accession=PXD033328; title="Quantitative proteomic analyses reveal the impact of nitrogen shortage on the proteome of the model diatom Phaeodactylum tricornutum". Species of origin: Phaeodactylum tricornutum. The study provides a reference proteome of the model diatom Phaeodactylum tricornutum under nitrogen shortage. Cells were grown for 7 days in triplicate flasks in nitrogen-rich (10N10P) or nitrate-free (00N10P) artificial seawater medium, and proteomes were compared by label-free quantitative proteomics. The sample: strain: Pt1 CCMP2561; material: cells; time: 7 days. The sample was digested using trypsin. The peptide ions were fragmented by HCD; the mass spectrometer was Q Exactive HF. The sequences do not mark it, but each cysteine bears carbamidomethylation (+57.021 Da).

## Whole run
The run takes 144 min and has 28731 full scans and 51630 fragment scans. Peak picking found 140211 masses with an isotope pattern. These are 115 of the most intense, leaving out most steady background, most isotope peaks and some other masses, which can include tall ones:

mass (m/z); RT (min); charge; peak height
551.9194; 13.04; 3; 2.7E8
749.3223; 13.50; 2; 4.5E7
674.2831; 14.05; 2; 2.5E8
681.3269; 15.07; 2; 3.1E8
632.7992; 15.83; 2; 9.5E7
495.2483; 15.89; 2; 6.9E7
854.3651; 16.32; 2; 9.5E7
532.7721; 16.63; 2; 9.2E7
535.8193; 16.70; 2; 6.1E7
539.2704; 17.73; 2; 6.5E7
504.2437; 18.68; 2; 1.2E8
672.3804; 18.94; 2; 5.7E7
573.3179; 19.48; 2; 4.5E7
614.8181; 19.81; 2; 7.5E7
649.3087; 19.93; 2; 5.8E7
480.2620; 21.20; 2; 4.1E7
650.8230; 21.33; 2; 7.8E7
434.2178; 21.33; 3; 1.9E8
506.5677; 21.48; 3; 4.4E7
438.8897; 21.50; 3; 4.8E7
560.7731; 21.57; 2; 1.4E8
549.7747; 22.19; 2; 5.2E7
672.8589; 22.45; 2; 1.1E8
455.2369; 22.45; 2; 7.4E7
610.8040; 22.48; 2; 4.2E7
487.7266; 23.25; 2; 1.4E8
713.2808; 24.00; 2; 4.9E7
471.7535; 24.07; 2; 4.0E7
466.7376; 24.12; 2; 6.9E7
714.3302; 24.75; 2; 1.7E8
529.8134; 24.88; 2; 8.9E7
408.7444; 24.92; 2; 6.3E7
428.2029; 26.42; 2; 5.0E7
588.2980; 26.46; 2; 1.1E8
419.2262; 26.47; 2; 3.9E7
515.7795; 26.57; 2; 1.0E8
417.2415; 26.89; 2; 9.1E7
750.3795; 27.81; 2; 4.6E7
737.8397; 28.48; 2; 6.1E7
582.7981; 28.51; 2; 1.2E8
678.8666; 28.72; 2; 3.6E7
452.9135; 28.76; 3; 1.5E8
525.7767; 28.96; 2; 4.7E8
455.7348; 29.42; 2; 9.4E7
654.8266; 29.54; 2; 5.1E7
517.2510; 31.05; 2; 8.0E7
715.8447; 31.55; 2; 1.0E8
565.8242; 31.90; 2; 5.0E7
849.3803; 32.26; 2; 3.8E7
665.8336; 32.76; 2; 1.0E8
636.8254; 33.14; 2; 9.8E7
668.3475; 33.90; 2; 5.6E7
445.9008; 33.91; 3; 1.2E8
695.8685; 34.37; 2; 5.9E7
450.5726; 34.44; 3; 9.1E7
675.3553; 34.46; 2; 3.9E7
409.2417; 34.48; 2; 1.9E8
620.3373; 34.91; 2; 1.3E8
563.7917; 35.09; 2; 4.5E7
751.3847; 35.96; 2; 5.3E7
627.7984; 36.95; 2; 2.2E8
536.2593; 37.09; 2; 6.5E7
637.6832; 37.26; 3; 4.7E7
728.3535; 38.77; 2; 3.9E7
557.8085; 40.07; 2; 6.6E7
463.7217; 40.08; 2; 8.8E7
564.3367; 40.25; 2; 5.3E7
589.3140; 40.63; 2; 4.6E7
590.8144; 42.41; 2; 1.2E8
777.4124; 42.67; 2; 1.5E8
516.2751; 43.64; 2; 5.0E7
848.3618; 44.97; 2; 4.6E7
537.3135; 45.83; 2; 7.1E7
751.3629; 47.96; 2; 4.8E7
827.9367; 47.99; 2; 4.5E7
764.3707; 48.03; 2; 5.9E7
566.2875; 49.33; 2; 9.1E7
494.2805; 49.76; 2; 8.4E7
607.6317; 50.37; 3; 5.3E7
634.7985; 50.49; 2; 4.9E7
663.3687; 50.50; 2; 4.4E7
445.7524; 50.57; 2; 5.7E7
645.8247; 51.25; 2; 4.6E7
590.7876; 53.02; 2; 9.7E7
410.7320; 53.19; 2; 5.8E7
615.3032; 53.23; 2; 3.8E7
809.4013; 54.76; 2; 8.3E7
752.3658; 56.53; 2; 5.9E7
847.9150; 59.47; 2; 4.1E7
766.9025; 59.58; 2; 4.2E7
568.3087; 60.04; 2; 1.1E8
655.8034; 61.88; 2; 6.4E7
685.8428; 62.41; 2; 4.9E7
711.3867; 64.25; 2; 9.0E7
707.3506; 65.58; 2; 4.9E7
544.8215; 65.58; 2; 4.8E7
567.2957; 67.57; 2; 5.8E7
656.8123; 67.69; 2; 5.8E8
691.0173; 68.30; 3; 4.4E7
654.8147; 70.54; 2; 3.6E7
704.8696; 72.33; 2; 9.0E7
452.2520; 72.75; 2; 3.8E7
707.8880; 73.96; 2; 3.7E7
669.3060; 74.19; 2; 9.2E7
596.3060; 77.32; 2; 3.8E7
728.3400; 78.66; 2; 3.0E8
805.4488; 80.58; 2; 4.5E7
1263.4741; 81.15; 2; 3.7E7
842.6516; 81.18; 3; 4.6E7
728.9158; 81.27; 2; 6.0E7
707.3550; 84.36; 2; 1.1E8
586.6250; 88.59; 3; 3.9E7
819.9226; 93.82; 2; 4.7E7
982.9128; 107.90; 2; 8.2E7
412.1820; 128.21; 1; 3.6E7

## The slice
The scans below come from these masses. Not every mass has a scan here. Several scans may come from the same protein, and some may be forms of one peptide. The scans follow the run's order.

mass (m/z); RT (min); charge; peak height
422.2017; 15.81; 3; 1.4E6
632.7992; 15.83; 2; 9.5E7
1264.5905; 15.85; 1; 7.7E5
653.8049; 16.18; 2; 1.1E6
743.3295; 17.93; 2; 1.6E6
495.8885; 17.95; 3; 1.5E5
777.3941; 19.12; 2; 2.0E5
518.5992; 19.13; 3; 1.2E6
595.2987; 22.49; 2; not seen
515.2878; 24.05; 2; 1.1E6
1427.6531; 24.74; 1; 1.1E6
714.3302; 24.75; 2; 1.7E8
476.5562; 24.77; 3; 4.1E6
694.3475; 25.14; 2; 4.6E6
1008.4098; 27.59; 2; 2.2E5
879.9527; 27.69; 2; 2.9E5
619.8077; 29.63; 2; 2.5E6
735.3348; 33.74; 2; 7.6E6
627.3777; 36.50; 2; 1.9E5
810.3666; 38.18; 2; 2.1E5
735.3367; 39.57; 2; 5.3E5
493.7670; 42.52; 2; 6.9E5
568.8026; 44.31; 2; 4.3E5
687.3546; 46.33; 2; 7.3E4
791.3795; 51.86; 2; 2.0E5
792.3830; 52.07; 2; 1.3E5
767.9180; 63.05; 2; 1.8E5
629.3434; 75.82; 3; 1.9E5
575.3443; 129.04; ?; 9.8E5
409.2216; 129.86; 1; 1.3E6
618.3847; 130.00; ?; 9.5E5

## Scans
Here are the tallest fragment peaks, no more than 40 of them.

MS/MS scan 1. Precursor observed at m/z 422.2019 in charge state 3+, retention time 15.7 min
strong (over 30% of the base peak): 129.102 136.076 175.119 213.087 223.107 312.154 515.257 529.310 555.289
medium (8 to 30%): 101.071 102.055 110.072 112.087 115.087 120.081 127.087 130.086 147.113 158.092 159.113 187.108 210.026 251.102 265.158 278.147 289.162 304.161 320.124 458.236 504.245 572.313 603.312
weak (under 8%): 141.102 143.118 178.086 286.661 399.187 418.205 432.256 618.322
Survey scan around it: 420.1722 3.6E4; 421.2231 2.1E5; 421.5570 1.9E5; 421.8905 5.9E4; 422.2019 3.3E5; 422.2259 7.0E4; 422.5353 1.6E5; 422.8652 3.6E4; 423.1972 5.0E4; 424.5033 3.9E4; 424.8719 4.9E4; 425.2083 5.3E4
Call: SYSVQANPEGGR [90%]
Source protein: Multifunctional fusion protein (rbcS, A0T0E2)
Assigned peaks: y1 175.119, y3 289.162, y4 418.205, y5 515.257, b2 251.102, y1-NH3 158.092, b3-H2O 320.124, a2 223.107, imm. Q 101.071, imm. E 102.055, imm. R-NH3 112.087, imm. Y 136.076

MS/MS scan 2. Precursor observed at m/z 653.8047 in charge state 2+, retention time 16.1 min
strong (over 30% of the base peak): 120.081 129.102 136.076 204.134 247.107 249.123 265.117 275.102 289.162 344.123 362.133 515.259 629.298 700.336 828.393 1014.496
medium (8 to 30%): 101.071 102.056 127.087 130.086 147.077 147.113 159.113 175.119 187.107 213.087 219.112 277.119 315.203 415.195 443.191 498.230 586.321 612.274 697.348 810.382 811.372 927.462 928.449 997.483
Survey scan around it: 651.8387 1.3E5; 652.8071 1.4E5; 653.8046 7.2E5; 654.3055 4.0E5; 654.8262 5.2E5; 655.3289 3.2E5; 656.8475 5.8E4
Relative to scan 1, the neutral mass is about 42.01 Da heavier. Recurring here: scan 1's y1, y3 and y5.
Call: (+42.01)-SYSVQANPEGGR [90%]
Source protein: Multifunctional fusion protein (rbcS, A0T0E2)
Assigned peaks: y1 175.119, y3 289.162, y5 515.259, y6 629.298, y7 700.336, y8 828.393, y9 927.462, y10 1014.496, y5-NH3 498.230, y6-NH3 612.274, y8-H2O 810.382, y8-NH3 811.372, b2-H2O 275.102, b3-H2O 362.133, a1 102.056, a2 265.117, int SV-CO 159.113, int SV 187.107, imm. Q 101.071, imm. Y 136.076

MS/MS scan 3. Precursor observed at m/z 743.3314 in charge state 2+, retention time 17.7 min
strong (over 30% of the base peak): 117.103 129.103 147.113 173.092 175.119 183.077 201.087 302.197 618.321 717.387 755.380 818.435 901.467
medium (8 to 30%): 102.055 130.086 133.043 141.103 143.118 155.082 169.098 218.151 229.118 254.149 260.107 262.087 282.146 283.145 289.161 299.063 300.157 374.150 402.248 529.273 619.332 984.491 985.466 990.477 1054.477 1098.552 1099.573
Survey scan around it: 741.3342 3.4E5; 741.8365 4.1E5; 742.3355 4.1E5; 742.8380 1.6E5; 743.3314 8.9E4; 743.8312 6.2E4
Call: VCNM(+15.99)M(+15.99)TVSELNR [99%]
Source protein: protochlorophyllide reductase (PHATRDRAFT_56608, B7FY80)
Assigned peaks: y1 175.119, y2 289.161, y3 402.248, y5 618.321, y6 717.387, y7 818.435, b2 260.107, b3 374.150, imm. E 102.055, imm. C(cam) 133.043

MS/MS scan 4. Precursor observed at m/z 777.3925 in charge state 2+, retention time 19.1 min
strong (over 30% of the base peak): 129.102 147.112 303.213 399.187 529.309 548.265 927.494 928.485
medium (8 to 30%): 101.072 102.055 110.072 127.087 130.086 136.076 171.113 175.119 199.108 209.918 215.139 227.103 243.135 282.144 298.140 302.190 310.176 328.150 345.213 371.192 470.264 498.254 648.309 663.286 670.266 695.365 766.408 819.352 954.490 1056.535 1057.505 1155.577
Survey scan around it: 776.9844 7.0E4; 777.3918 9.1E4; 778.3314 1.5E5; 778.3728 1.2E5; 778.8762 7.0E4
Call: TPEAVEPSVDPEKR [99%]
Source protein: Translation initiation factor beta propellor-like domain-containing protein (PHATRDRAFT_48306, B7G6P3)
Assigned peaks: y1 175.119, y2 303.213, y4 529.309, y8 927.494, y9 1056.535, b2 199.108, b3 328.150, b4 399.187, b5 498.254, a2 171.113, a4 371.192, a5 470.264, int PEA 298.140, imm. E 102.055

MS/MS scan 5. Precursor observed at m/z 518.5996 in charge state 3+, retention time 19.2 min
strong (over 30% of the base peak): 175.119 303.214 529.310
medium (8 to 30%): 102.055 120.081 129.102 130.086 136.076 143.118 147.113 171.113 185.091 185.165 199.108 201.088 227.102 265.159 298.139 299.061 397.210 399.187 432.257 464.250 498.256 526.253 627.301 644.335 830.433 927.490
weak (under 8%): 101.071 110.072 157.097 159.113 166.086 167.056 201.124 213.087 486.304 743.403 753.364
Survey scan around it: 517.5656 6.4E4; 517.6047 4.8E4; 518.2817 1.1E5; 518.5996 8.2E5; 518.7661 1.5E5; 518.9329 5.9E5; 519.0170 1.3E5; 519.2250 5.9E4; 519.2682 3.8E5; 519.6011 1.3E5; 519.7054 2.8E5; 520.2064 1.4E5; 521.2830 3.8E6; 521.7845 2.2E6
Same neutral mass as scan 4, at another charge and at about the same time. Shared peaks include scan 4's b2, b4, b5, y1, y2, y4 and y8.
Call: TPEAVEPSVDPEKR [99%]
Source protein: Translation initiation factor beta propellor-like domain-containing protein (PHATRDRAFT_48306, B7G6P3)
Assigned peaks: y1 175.119, y2 303.214, y3 432.257, y4 529.310, y4(2+) 265.159, y5 644.335, y6 743.403, y7 830.433, y8 927.490, y8(2+) 464.250, b2 199.108, b4 399.187, b5 498.256, b6 627.301, a2 171.113, int PS-CO 157.097, int PS 185.091, int EA 201.088, int DP 213.087, int PE 227.102, int PEA 298.139, int PEAV 397.210, int PEAVE 526.253, imm. E 102.055

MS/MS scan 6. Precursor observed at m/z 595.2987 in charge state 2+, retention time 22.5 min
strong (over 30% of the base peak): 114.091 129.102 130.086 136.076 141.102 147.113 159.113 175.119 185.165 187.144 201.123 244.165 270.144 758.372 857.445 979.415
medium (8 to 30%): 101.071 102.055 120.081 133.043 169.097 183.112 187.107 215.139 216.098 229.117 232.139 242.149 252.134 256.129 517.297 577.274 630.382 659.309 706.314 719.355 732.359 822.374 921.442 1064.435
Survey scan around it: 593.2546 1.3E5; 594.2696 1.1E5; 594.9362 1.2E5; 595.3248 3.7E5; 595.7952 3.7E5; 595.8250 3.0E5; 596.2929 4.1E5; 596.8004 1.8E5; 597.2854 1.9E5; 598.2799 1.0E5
Call: LDIESSETAPK [75%] / none of these [25%]
Source protein: Heat shock protein Hsp20 (HSP20B, B5Y4C1), if the peptide is right
Assigned peaks: y1 147.113, y2 244.165, y7 719.355, b2 229.117, y1-H2O 129.102, y1-NH3 130.086, a2 201.123, imm. E 102.055

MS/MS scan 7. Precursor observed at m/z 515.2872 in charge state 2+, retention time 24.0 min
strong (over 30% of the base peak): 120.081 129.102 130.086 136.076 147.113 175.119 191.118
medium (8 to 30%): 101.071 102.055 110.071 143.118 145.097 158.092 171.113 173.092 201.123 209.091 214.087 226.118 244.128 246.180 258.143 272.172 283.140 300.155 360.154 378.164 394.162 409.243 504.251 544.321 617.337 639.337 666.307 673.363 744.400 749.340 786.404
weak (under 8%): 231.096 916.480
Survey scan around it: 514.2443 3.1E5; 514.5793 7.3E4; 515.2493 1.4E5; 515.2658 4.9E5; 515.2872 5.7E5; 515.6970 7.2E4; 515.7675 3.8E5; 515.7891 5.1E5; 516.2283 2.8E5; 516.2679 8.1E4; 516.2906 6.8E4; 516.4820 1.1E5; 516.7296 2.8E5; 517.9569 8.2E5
Call: IGEIIGGSQR [95%]
Source protein: Aminoacyl-tRNA synthetase class II (D/K/N) domain-containing protein (PTTT1_LOCUS1635, A0A8J9SUG6)
Assigned peaks: y1 175.119, y5 504.251, y6 617.337, y9 916.480, b2 171.113, b3 300.155, y1-NH3 158.092, a2 143.118, imm. Q 101.071, imm. E 102.055

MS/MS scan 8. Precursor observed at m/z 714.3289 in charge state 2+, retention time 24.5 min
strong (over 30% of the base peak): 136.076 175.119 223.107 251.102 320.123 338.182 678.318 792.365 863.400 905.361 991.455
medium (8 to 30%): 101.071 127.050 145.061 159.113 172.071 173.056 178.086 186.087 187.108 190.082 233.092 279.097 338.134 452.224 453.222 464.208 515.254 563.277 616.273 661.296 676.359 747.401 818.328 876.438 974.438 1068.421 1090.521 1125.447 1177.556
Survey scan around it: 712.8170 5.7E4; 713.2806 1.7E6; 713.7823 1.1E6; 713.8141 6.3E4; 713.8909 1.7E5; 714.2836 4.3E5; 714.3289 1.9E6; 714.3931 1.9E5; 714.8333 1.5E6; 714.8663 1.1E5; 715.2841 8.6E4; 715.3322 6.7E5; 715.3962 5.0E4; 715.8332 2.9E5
Against scan 1, the neutral mass is about 163.06 Da heavier. Shared peaks include scan 1's b2. Shifted by that mass: that scan's y1 to 338.182 (y2 here), y3 to 452.224 (y4 here), y5 to 678.318 (y6 here).
Call: SYSVQANPEGGRY [99%]
Source protein: Multifunctional fusion protein (rbcS, A0T0E2)
Assigned peaks: y2 338.182, y4 452.224, y6 678.318, y7 792.365, y8 863.400, y9 991.455, y10 1090.521, y11 1177.556, b2 251.102, b3 338.134, y6-NH3 661.296, y9-NH3 974.438, b2-H2O 233.092, b3-H2O 320.123, a2 223.107, int SV-CO 159.113, int AN 186.087, int SV 187.108, imm. Q 101.071, imm. Y 136.076

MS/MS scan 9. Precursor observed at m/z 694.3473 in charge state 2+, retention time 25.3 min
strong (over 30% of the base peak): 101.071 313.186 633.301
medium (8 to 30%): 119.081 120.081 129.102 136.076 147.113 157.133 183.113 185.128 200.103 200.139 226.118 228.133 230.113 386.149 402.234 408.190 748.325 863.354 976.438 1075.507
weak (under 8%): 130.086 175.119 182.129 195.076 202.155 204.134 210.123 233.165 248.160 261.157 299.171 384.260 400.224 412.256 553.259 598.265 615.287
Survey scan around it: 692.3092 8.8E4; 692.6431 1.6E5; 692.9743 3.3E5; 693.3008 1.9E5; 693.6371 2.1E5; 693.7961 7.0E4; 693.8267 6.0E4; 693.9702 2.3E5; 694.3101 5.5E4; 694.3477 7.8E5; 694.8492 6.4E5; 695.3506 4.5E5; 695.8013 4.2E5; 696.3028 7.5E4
Call: LAQVIDDPQCTK [99%]
Source protein: protochlorophyllide reductase (PHATRDRAFT_56608, B7FY80)
Assigned peaks: y1 147.113, y2 248.160, y3 408.190, y5 633.301, y6 748.325, y7 863.354, y8 976.438, y9 1075.507, b2 185.128, b3 313.186, b4 412.256, y1-H2O 129.102, y1-NH3 130.086, y5-H2O 615.287, a2 157.133, a4 384.260, int AQ 200.103, int QV-CO 200.139, int PQ 226.118, int QV 228.133, int AQV 299.171, int PQC 386.149, imm. Q 101.071

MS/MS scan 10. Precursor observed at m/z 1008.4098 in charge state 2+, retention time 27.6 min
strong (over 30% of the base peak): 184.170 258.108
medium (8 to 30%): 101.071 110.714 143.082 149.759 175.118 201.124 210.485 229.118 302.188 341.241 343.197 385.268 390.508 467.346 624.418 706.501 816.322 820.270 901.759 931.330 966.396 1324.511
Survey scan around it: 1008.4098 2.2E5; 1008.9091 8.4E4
Call: AADIQEDDQVDEYM(+15.99)SDR [90%]
Source protein: Core domain-containing protein (PTTT1_LOCUS22076, A0A8J9S8S8)
Assigned peaks: y1 175.118, y6 816.322, y7 931.330, b2 143.082, b3 258.108, imm. Q 101.071

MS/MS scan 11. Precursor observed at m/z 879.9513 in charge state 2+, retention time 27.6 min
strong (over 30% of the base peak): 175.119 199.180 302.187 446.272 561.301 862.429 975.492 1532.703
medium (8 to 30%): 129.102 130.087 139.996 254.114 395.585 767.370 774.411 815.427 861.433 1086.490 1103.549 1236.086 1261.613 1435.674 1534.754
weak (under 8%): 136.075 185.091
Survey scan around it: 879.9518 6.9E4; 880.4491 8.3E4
Call: LIPSSSAQNSNVN(+0.98)GTLR [99%]
Source protein: Translation initiation factor beta propellor-like domain-containing protein (PHATRDRAFT_48306, B7G6P3)
Assigned peaks: y1 175.119, y4 446.272, y5 561.301, y7 774.411, y8 861.433, y9 975.492, y10 1103.549, y12 1261.613, y14 1435.674, a2 199.180, int PS 185.091

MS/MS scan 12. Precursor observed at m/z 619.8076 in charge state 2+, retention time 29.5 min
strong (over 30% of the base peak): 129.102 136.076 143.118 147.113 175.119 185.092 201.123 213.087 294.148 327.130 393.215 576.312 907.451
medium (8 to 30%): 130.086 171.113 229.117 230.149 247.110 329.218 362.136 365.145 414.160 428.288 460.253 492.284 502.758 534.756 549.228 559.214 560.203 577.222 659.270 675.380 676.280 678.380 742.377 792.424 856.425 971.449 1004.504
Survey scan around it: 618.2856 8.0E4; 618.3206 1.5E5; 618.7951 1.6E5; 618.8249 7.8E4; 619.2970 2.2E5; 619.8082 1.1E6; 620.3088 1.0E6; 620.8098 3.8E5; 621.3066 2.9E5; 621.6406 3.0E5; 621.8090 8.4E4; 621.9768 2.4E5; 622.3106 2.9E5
Call: GLPDNSYVVM(+15.99)K [99%]
Source protein: protochlorophyllide reductase (PHATRDRAFT_56608, B7FY80)
Assigned peaks: y1 147.113, y2 294.148, y3 393.215, y4 492.284, y6 742.377, y7 856.425, y8 971.449, y9(2+) 534.756, b2 171.113, y1-H2O 129.102, y1-NH3 130.086, y2-CH4SO 230.149, y3-CH4SO 329.218, y4-CH4SO 428.288, y6-CH4SO 678.380, y7-CH4SO 792.424, y8-CH4SO 907.451, y9-CH4SO 1004.504, y9-CH4SO(2+) 502.758, a2 143.118, int PDN 327.130, int NSY 365.145, int PDNS 414.160, int PDNSY 577.222, imm. Y 136.076

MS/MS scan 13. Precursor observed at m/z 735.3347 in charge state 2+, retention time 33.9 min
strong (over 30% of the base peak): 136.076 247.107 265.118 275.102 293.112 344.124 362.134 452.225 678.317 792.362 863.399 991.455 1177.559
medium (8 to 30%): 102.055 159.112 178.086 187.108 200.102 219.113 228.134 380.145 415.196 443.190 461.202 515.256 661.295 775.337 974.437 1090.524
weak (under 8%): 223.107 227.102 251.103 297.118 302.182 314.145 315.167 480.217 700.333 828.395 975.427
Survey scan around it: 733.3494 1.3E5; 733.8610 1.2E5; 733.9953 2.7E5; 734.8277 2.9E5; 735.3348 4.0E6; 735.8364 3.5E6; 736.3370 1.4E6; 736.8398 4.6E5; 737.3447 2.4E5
Relative to scan 8, this peptide measures about 42.01 Da heavier. Recurring here: scan 8's y4, y8, y9, y10 and y11. Moved by the same mass: that scan's b2 to 293.112, b3 to 380.145.
Call: (+42.01)-SYSVQANPEGGRY [75%] / none of these [25%]
Source protein: Multifunctional fusion protein (rbcS, A0T0E2), if the peptide is right
Assigned peaks: y4 452.225, y8 863.399, y9 991.455, y10 1090.524, y11 1177.559, b2 293.112, b3 380.145, y9-NH3 974.437, b2-H2O 275.102, b3-H2O 362.134, b4-H2O 461.202, a1 102.055, a2 265.118, int SV-CO 159.112, int SV 187.108, int QA 200.102, int YS-CO 223.107, int PE 227.102, int VQ 228.134, int YS 251.103, int QAN 314.145, int SVQ 315.167, imm. Y 136.076

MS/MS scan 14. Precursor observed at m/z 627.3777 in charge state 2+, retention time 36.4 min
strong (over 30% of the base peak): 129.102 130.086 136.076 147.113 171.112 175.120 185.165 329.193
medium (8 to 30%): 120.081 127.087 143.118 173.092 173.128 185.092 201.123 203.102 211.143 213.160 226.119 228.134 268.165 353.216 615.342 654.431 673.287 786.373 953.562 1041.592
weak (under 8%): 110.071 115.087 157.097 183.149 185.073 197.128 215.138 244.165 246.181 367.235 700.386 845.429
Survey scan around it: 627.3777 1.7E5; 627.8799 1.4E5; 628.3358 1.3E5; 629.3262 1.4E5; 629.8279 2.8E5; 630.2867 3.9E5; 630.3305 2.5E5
Call: VIGDKDLGPIVK [90%]
Source protein: Complex I-75kD (nad11-a, F1DGQ2)
Assigned peaks: y1 147.113, y2 246.181, y10 1041.592, b2 213.160, y1-H2O 129.102, y1-NH3 130.086, a2 185.165, int LGP 268.165, int GPIV 367.235

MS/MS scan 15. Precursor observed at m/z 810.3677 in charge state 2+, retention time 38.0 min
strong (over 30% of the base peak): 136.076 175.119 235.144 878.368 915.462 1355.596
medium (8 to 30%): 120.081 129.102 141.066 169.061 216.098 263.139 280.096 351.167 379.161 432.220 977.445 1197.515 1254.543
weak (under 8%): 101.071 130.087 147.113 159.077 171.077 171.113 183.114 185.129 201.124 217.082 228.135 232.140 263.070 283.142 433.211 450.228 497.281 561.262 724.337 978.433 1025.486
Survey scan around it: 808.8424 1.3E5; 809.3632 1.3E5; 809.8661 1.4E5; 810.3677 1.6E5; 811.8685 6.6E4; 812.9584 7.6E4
Call: YVTGGYVGMEEAGER picked at isotope +2 [99%]
Source protein: protochlorophyllide reductase (PHATRDRAFT_56608, B7FY80)
Assigned peaks: y1 175.119, y4 432.220, y5 561.262, y8 878.368, y9 977.445, y11 1197.515, y12 1254.543, y13 1355.596, b2 263.139, a2 235.144, int TG-H2O 141.066, int TG 159.077, int VT-H2O 183.114, int VT 201.124, int TGG 216.098, int TGGY 379.161, imm. Y 136.076

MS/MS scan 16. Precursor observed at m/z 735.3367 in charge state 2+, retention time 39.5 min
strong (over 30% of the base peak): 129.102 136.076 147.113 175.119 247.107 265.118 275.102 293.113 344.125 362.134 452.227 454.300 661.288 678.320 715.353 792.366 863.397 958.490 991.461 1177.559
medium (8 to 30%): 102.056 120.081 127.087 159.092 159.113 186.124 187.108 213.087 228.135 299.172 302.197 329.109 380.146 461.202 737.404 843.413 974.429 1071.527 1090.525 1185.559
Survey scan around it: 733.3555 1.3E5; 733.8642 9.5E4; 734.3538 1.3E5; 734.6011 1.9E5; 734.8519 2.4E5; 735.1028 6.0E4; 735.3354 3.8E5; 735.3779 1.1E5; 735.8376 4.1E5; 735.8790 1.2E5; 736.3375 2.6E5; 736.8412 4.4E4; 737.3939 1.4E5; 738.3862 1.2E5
Relative to scan 8, the neutral mass is about 42.02 Da heavier. The peaks in common include that scan's y4, y8, y9, y10 and y11. Shifted by that mass: scan 8's b2 to 293.113, b3 to 380.146.
Call: (+42.01)-SYSVQANPEGGRY [65%] / none of these [35%]
Source protein: Multifunctional fusion protein (rbcS, A0T0E2), if the peptide is right
Assigned peaks: y4 452.227, y8 863.397, y9 991.461, y10 1090.525, y11 1177.559, b2 293.113, b3 380.146, b6 678.320, b7 792.366, y9-NH3 974.429, b2-H2O 275.102, b3-H2O 362.134, b4-H2O 461.202, b6-NH3 661.288, a1 102.056, a2 265.118, int SV-CO 159.113, int SV 187.108, int VQ 228.135, int VQA 299.172, imm. Y 136.076

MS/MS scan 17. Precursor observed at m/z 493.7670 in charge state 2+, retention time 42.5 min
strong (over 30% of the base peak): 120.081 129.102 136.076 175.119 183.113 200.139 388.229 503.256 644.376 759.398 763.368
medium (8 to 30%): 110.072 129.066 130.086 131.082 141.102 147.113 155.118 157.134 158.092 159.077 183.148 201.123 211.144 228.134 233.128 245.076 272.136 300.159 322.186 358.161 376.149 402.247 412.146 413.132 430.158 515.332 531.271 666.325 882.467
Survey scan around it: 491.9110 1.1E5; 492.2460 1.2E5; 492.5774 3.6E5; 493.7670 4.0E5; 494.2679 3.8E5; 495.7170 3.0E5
Call: NIDEILNR [99%]
Source protein: V-SNARE coiled-coil homology domain-containing protein (PTTT1_LOCUS5836, A0A8J9S0B3)
Assigned peaks: y1 175.119, y3 402.247, y4 515.332, y5 644.376, y6 759.398, b2 228.134, y1-NH3 158.092, y2-NH3 272.136, a2 200.139, int IDE 358.161

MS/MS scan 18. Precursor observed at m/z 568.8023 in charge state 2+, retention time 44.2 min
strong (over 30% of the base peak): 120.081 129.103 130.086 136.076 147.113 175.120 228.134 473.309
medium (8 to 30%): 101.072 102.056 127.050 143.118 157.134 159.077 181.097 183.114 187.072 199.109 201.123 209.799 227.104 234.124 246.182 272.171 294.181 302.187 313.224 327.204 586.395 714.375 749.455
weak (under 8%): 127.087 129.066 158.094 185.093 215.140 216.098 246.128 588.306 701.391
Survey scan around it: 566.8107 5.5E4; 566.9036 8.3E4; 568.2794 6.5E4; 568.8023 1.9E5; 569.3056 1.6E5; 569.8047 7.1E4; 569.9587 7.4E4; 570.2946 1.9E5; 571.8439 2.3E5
Call: GDTNYIGGIVK [90%]
Source protein: Single-stranded DNA-binding protein (ycf41, A0A6B9XN38)
Assigned peaks: y1 147.113, y2 246.182, y5 473.309, y6 586.395, y7 749.455, y1-H2O 129.103, y1-NH3 130.086, int IGG 228.134, int GGIV 327.204, imm. Y 136.076

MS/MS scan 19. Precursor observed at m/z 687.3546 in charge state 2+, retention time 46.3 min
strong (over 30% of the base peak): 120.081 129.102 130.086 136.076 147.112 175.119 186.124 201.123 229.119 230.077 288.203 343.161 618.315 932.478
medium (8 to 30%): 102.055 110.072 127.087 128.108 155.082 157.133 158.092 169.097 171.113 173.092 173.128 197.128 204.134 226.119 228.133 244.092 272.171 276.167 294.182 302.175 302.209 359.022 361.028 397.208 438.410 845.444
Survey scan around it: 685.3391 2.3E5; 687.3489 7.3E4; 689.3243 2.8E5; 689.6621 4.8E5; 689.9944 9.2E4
Call: LDNVSNISNELR [99%]
Source protein: V-SNARE coiled-coil homology domain-containing protein (PTTT1_LOCUS5836, A0A8J9S0B3)
Assigned peaks: y1 175.119, y2 288.203, y5 618.315, y7 845.444, y8 932.478, b2 229.119, b3 343.161, y1-NH3 158.092, a2 201.123, imm. E 102.055

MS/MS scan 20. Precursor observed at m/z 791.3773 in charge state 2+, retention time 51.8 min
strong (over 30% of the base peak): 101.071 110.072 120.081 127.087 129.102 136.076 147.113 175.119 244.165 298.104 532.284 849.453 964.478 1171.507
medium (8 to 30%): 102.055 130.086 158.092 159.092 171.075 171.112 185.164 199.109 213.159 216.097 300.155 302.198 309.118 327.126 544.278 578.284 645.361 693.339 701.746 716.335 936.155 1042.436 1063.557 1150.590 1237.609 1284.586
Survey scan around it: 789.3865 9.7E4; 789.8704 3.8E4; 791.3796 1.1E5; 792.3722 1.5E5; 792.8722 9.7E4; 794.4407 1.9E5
Call: ESQSSVDGFLAGTAGR [99%]
Source protein: Rieske domain-containing protein (PHATRDRAFT_47829, B7G523)
Assigned peaks: y1 175.119, y6 532.284, y7 645.361, y9 849.453, y10 964.478, y11 1063.557, y12 1150.590, y13 1237.609, y1-NH3 158.092, b3-H2O 327.126, a1 102.055, imm. Q 101.071, imm. F 120.081

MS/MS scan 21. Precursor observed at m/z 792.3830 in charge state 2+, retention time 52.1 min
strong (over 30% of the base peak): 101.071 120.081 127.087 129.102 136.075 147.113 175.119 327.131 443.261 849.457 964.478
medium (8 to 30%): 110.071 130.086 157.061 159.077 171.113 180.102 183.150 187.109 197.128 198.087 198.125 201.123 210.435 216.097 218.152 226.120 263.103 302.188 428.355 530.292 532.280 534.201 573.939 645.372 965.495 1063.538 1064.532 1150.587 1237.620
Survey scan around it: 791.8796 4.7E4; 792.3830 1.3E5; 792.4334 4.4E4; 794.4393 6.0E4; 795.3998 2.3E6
Call: ESQSSVDGFLAGTAGR picked at isotope +2 [99%]
Source protein: Rieske domain-containing protein (PHATRDRAFT_47829, B7G523)
Assigned peaks: y1 175.119, y6 532.280, y7 645.372, y9 849.457, y10 964.478, y11 1063.538, y12 1150.587, y13 1237.620, b3-H2O 327.131, imm. Q 101.071, imm. F 120.081, y11 M+1 1064.532

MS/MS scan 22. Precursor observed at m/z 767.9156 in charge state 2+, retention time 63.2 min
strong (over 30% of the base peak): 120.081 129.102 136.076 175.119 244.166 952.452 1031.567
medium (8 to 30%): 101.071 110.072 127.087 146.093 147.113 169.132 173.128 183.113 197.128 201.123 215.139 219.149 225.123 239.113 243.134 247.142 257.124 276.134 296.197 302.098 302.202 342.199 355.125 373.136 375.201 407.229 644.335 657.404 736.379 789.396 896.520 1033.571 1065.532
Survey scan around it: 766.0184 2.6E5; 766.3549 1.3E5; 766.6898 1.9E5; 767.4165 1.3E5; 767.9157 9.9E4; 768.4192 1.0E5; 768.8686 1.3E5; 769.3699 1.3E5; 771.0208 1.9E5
Call: VFQQPVVLTDYPK picked at isotope +1 [85%] / VFQQ(+0.98)PVVLTDYPK [15%]
The extra dalton could be deamidation or an isotope peak.
Source protein: Aminoacyl-tRNA synthetase class II (D/K/N) domain-containing protein (PTTT1_LOCUS1635, A0A8J9SUG6)
Assigned peaks, assuming the first: y1 147.113, y2 244.166, y3 407.229, y6 736.379, y9 1031.567, b2 247.142, b3 375.201, y1-H2O 129.102, a2 219.149, int PVV 296.197, imm. Q 101.071, imm. F 120.081, imm. Y 136.076

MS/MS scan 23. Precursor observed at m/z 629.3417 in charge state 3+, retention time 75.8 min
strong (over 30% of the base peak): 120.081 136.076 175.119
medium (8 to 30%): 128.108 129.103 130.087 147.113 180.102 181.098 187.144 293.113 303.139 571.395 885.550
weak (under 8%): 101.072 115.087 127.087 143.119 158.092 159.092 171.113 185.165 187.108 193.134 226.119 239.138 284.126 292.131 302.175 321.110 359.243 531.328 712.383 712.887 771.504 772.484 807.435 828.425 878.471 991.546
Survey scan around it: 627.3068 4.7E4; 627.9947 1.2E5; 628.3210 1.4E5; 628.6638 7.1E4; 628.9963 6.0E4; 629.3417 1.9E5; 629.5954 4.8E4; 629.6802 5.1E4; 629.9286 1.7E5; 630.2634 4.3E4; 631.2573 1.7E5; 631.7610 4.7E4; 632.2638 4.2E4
Call: not identified

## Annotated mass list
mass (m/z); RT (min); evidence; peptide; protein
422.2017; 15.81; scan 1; SYSVQANPEGGR; rbcS
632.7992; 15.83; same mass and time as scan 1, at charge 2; SYSVQANPEGGR; rbcS
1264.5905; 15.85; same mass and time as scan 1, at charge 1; SYSVQANPEGGR; rbcS
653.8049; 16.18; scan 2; (+42.01)-SYSVQANPEGGR; rbcS
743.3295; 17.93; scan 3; VCNM(+15.99)M(+15.99)TVSELNR; protochlorophyllide reductase (B7FY80)
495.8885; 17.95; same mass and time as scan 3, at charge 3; VCNM(+15.99)M(+15.99)TVSELNR; protochlorophyllide reductase (B7FY80)
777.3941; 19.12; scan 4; TPEAVEPSVDPEKR; Translation initiation factor beta propellor-like domain-containing protein (B7G6P3)
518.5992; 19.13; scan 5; TPEAVEPSVDPEKR; Translation initiation factor beta propellor-like domain-containing protein (B7G6P3)
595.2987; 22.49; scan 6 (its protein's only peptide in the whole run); LDIESSETAPK (uncertain); HSP20B, if the peptide is right (rests on one peptide)
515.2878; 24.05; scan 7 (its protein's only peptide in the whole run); IGEIIGGSQR; Aminoacyl-tRNA synthetase class II (D/K/N) domain-containing protein (A0A8J9SUG6) (rests on one peptide)
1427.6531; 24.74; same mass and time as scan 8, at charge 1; SYSVQANPEGGRY; rbcS
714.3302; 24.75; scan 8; SYSVQANPEGGRY; rbcS
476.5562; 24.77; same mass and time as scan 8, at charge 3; SYSVQANPEGGRY; rbcS
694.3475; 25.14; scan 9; LAQVIDDPQCTK; protochlorophyllide reductase (B7FY80)
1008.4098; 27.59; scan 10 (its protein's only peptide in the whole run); AADIQEDDQVDEYM(+15.99)SDR; Core domain-containing protein (A0A8J9S8S8) (rests on one peptide)
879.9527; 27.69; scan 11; LIPSSSAQNSNVN(+0.98)GTLR; Translation initiation factor beta propellor-like domain-containing protein (B7G6P3)
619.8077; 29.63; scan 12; GLPDNSYVVM(+15.99)K; protochlorophyllide reductase (B7FY80)
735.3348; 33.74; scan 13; (+42.01)-SYSVQANPEGGRY (uncertain); rbcS, if the peptide is right
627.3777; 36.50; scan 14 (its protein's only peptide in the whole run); VIGDKDLGPIVK; nad11-a (rests on one peptide)
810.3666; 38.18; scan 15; YVTGGYVGMEEAGER picked at isotope +2; protochlorophyllide reductase (B7FY80)
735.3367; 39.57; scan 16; (+42.01)-SYSVQANPEGGRY (uncertain); rbcS, if the peptide is right
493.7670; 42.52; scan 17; NIDEILNR; V-SNARE coiled-coil homology domain-containing protein (A0A8J9S0B3)
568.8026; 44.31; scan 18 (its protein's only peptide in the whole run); GDTNYIGGIVK; ycf41 (rests on one peptide)
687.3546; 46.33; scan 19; LDNVSNISNELR; V-SNARE coiled-coil homology domain-containing protein (A0A8J9S0B3)
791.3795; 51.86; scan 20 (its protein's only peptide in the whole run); ESQSSVDGFLAGTAGR; Rieske domain-containing protein (B7G523) (rests on one peptide)
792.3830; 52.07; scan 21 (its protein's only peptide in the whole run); ESQSSVDGFLAGTAGR picked at isotope +2; Rieske domain-containing protein (B7G523) (rests on one peptide)
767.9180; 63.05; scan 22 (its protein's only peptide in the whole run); VFQQPVVLTDYPK picked at isotope +1; Aminoacyl-tRNA synthetase class II (D/K/N) domain-containing protein (A0A8J9SUG6) (rests on one peptide)
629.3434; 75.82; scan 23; not assigned; -
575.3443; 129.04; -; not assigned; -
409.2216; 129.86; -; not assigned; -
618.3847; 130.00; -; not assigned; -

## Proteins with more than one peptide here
- Scans 1, 2 and 8: 2 peptides of Multifunctional fusion protein (rbcS, A0T0E2). These scans cover residues 127-139 of its 139 residues. Scans 13 and 16 may belong here too.
- Scans 3, 9, 12 and 15: 4 peptides of protochlorophyllide reductase (PHATRDRAFT_56608, B7FY80). These scans cover residues 134-144, 280-291 and 332-358 of its 433 residues.
- Scans 4, 5 and 11: 2 peptides of Translation initiation factor beta propellor-like domain-containing protein (PHATRDRAFT_48306, B7G6P3). These scans cover residues 407-423 and 646-659 of its 704 residues.
- Scans 7 and 22: 2 peptides of Aminoacyl-tRNA synthetase class II (D/K/N) domain-containing protein (PTTT1_LOCUS1635, A0A8J9SUG6). These scans cover residues 43-55 and 81-90 of its 160 residues.
- Scans 17 and 19: 2 peptides of V-SNARE coiled-coil homology domain-containing protein (PTTT1_LOCUS5836, A0A8J9S0B3). These scans cover residues 54-61 and 65-76 of its 121 residues.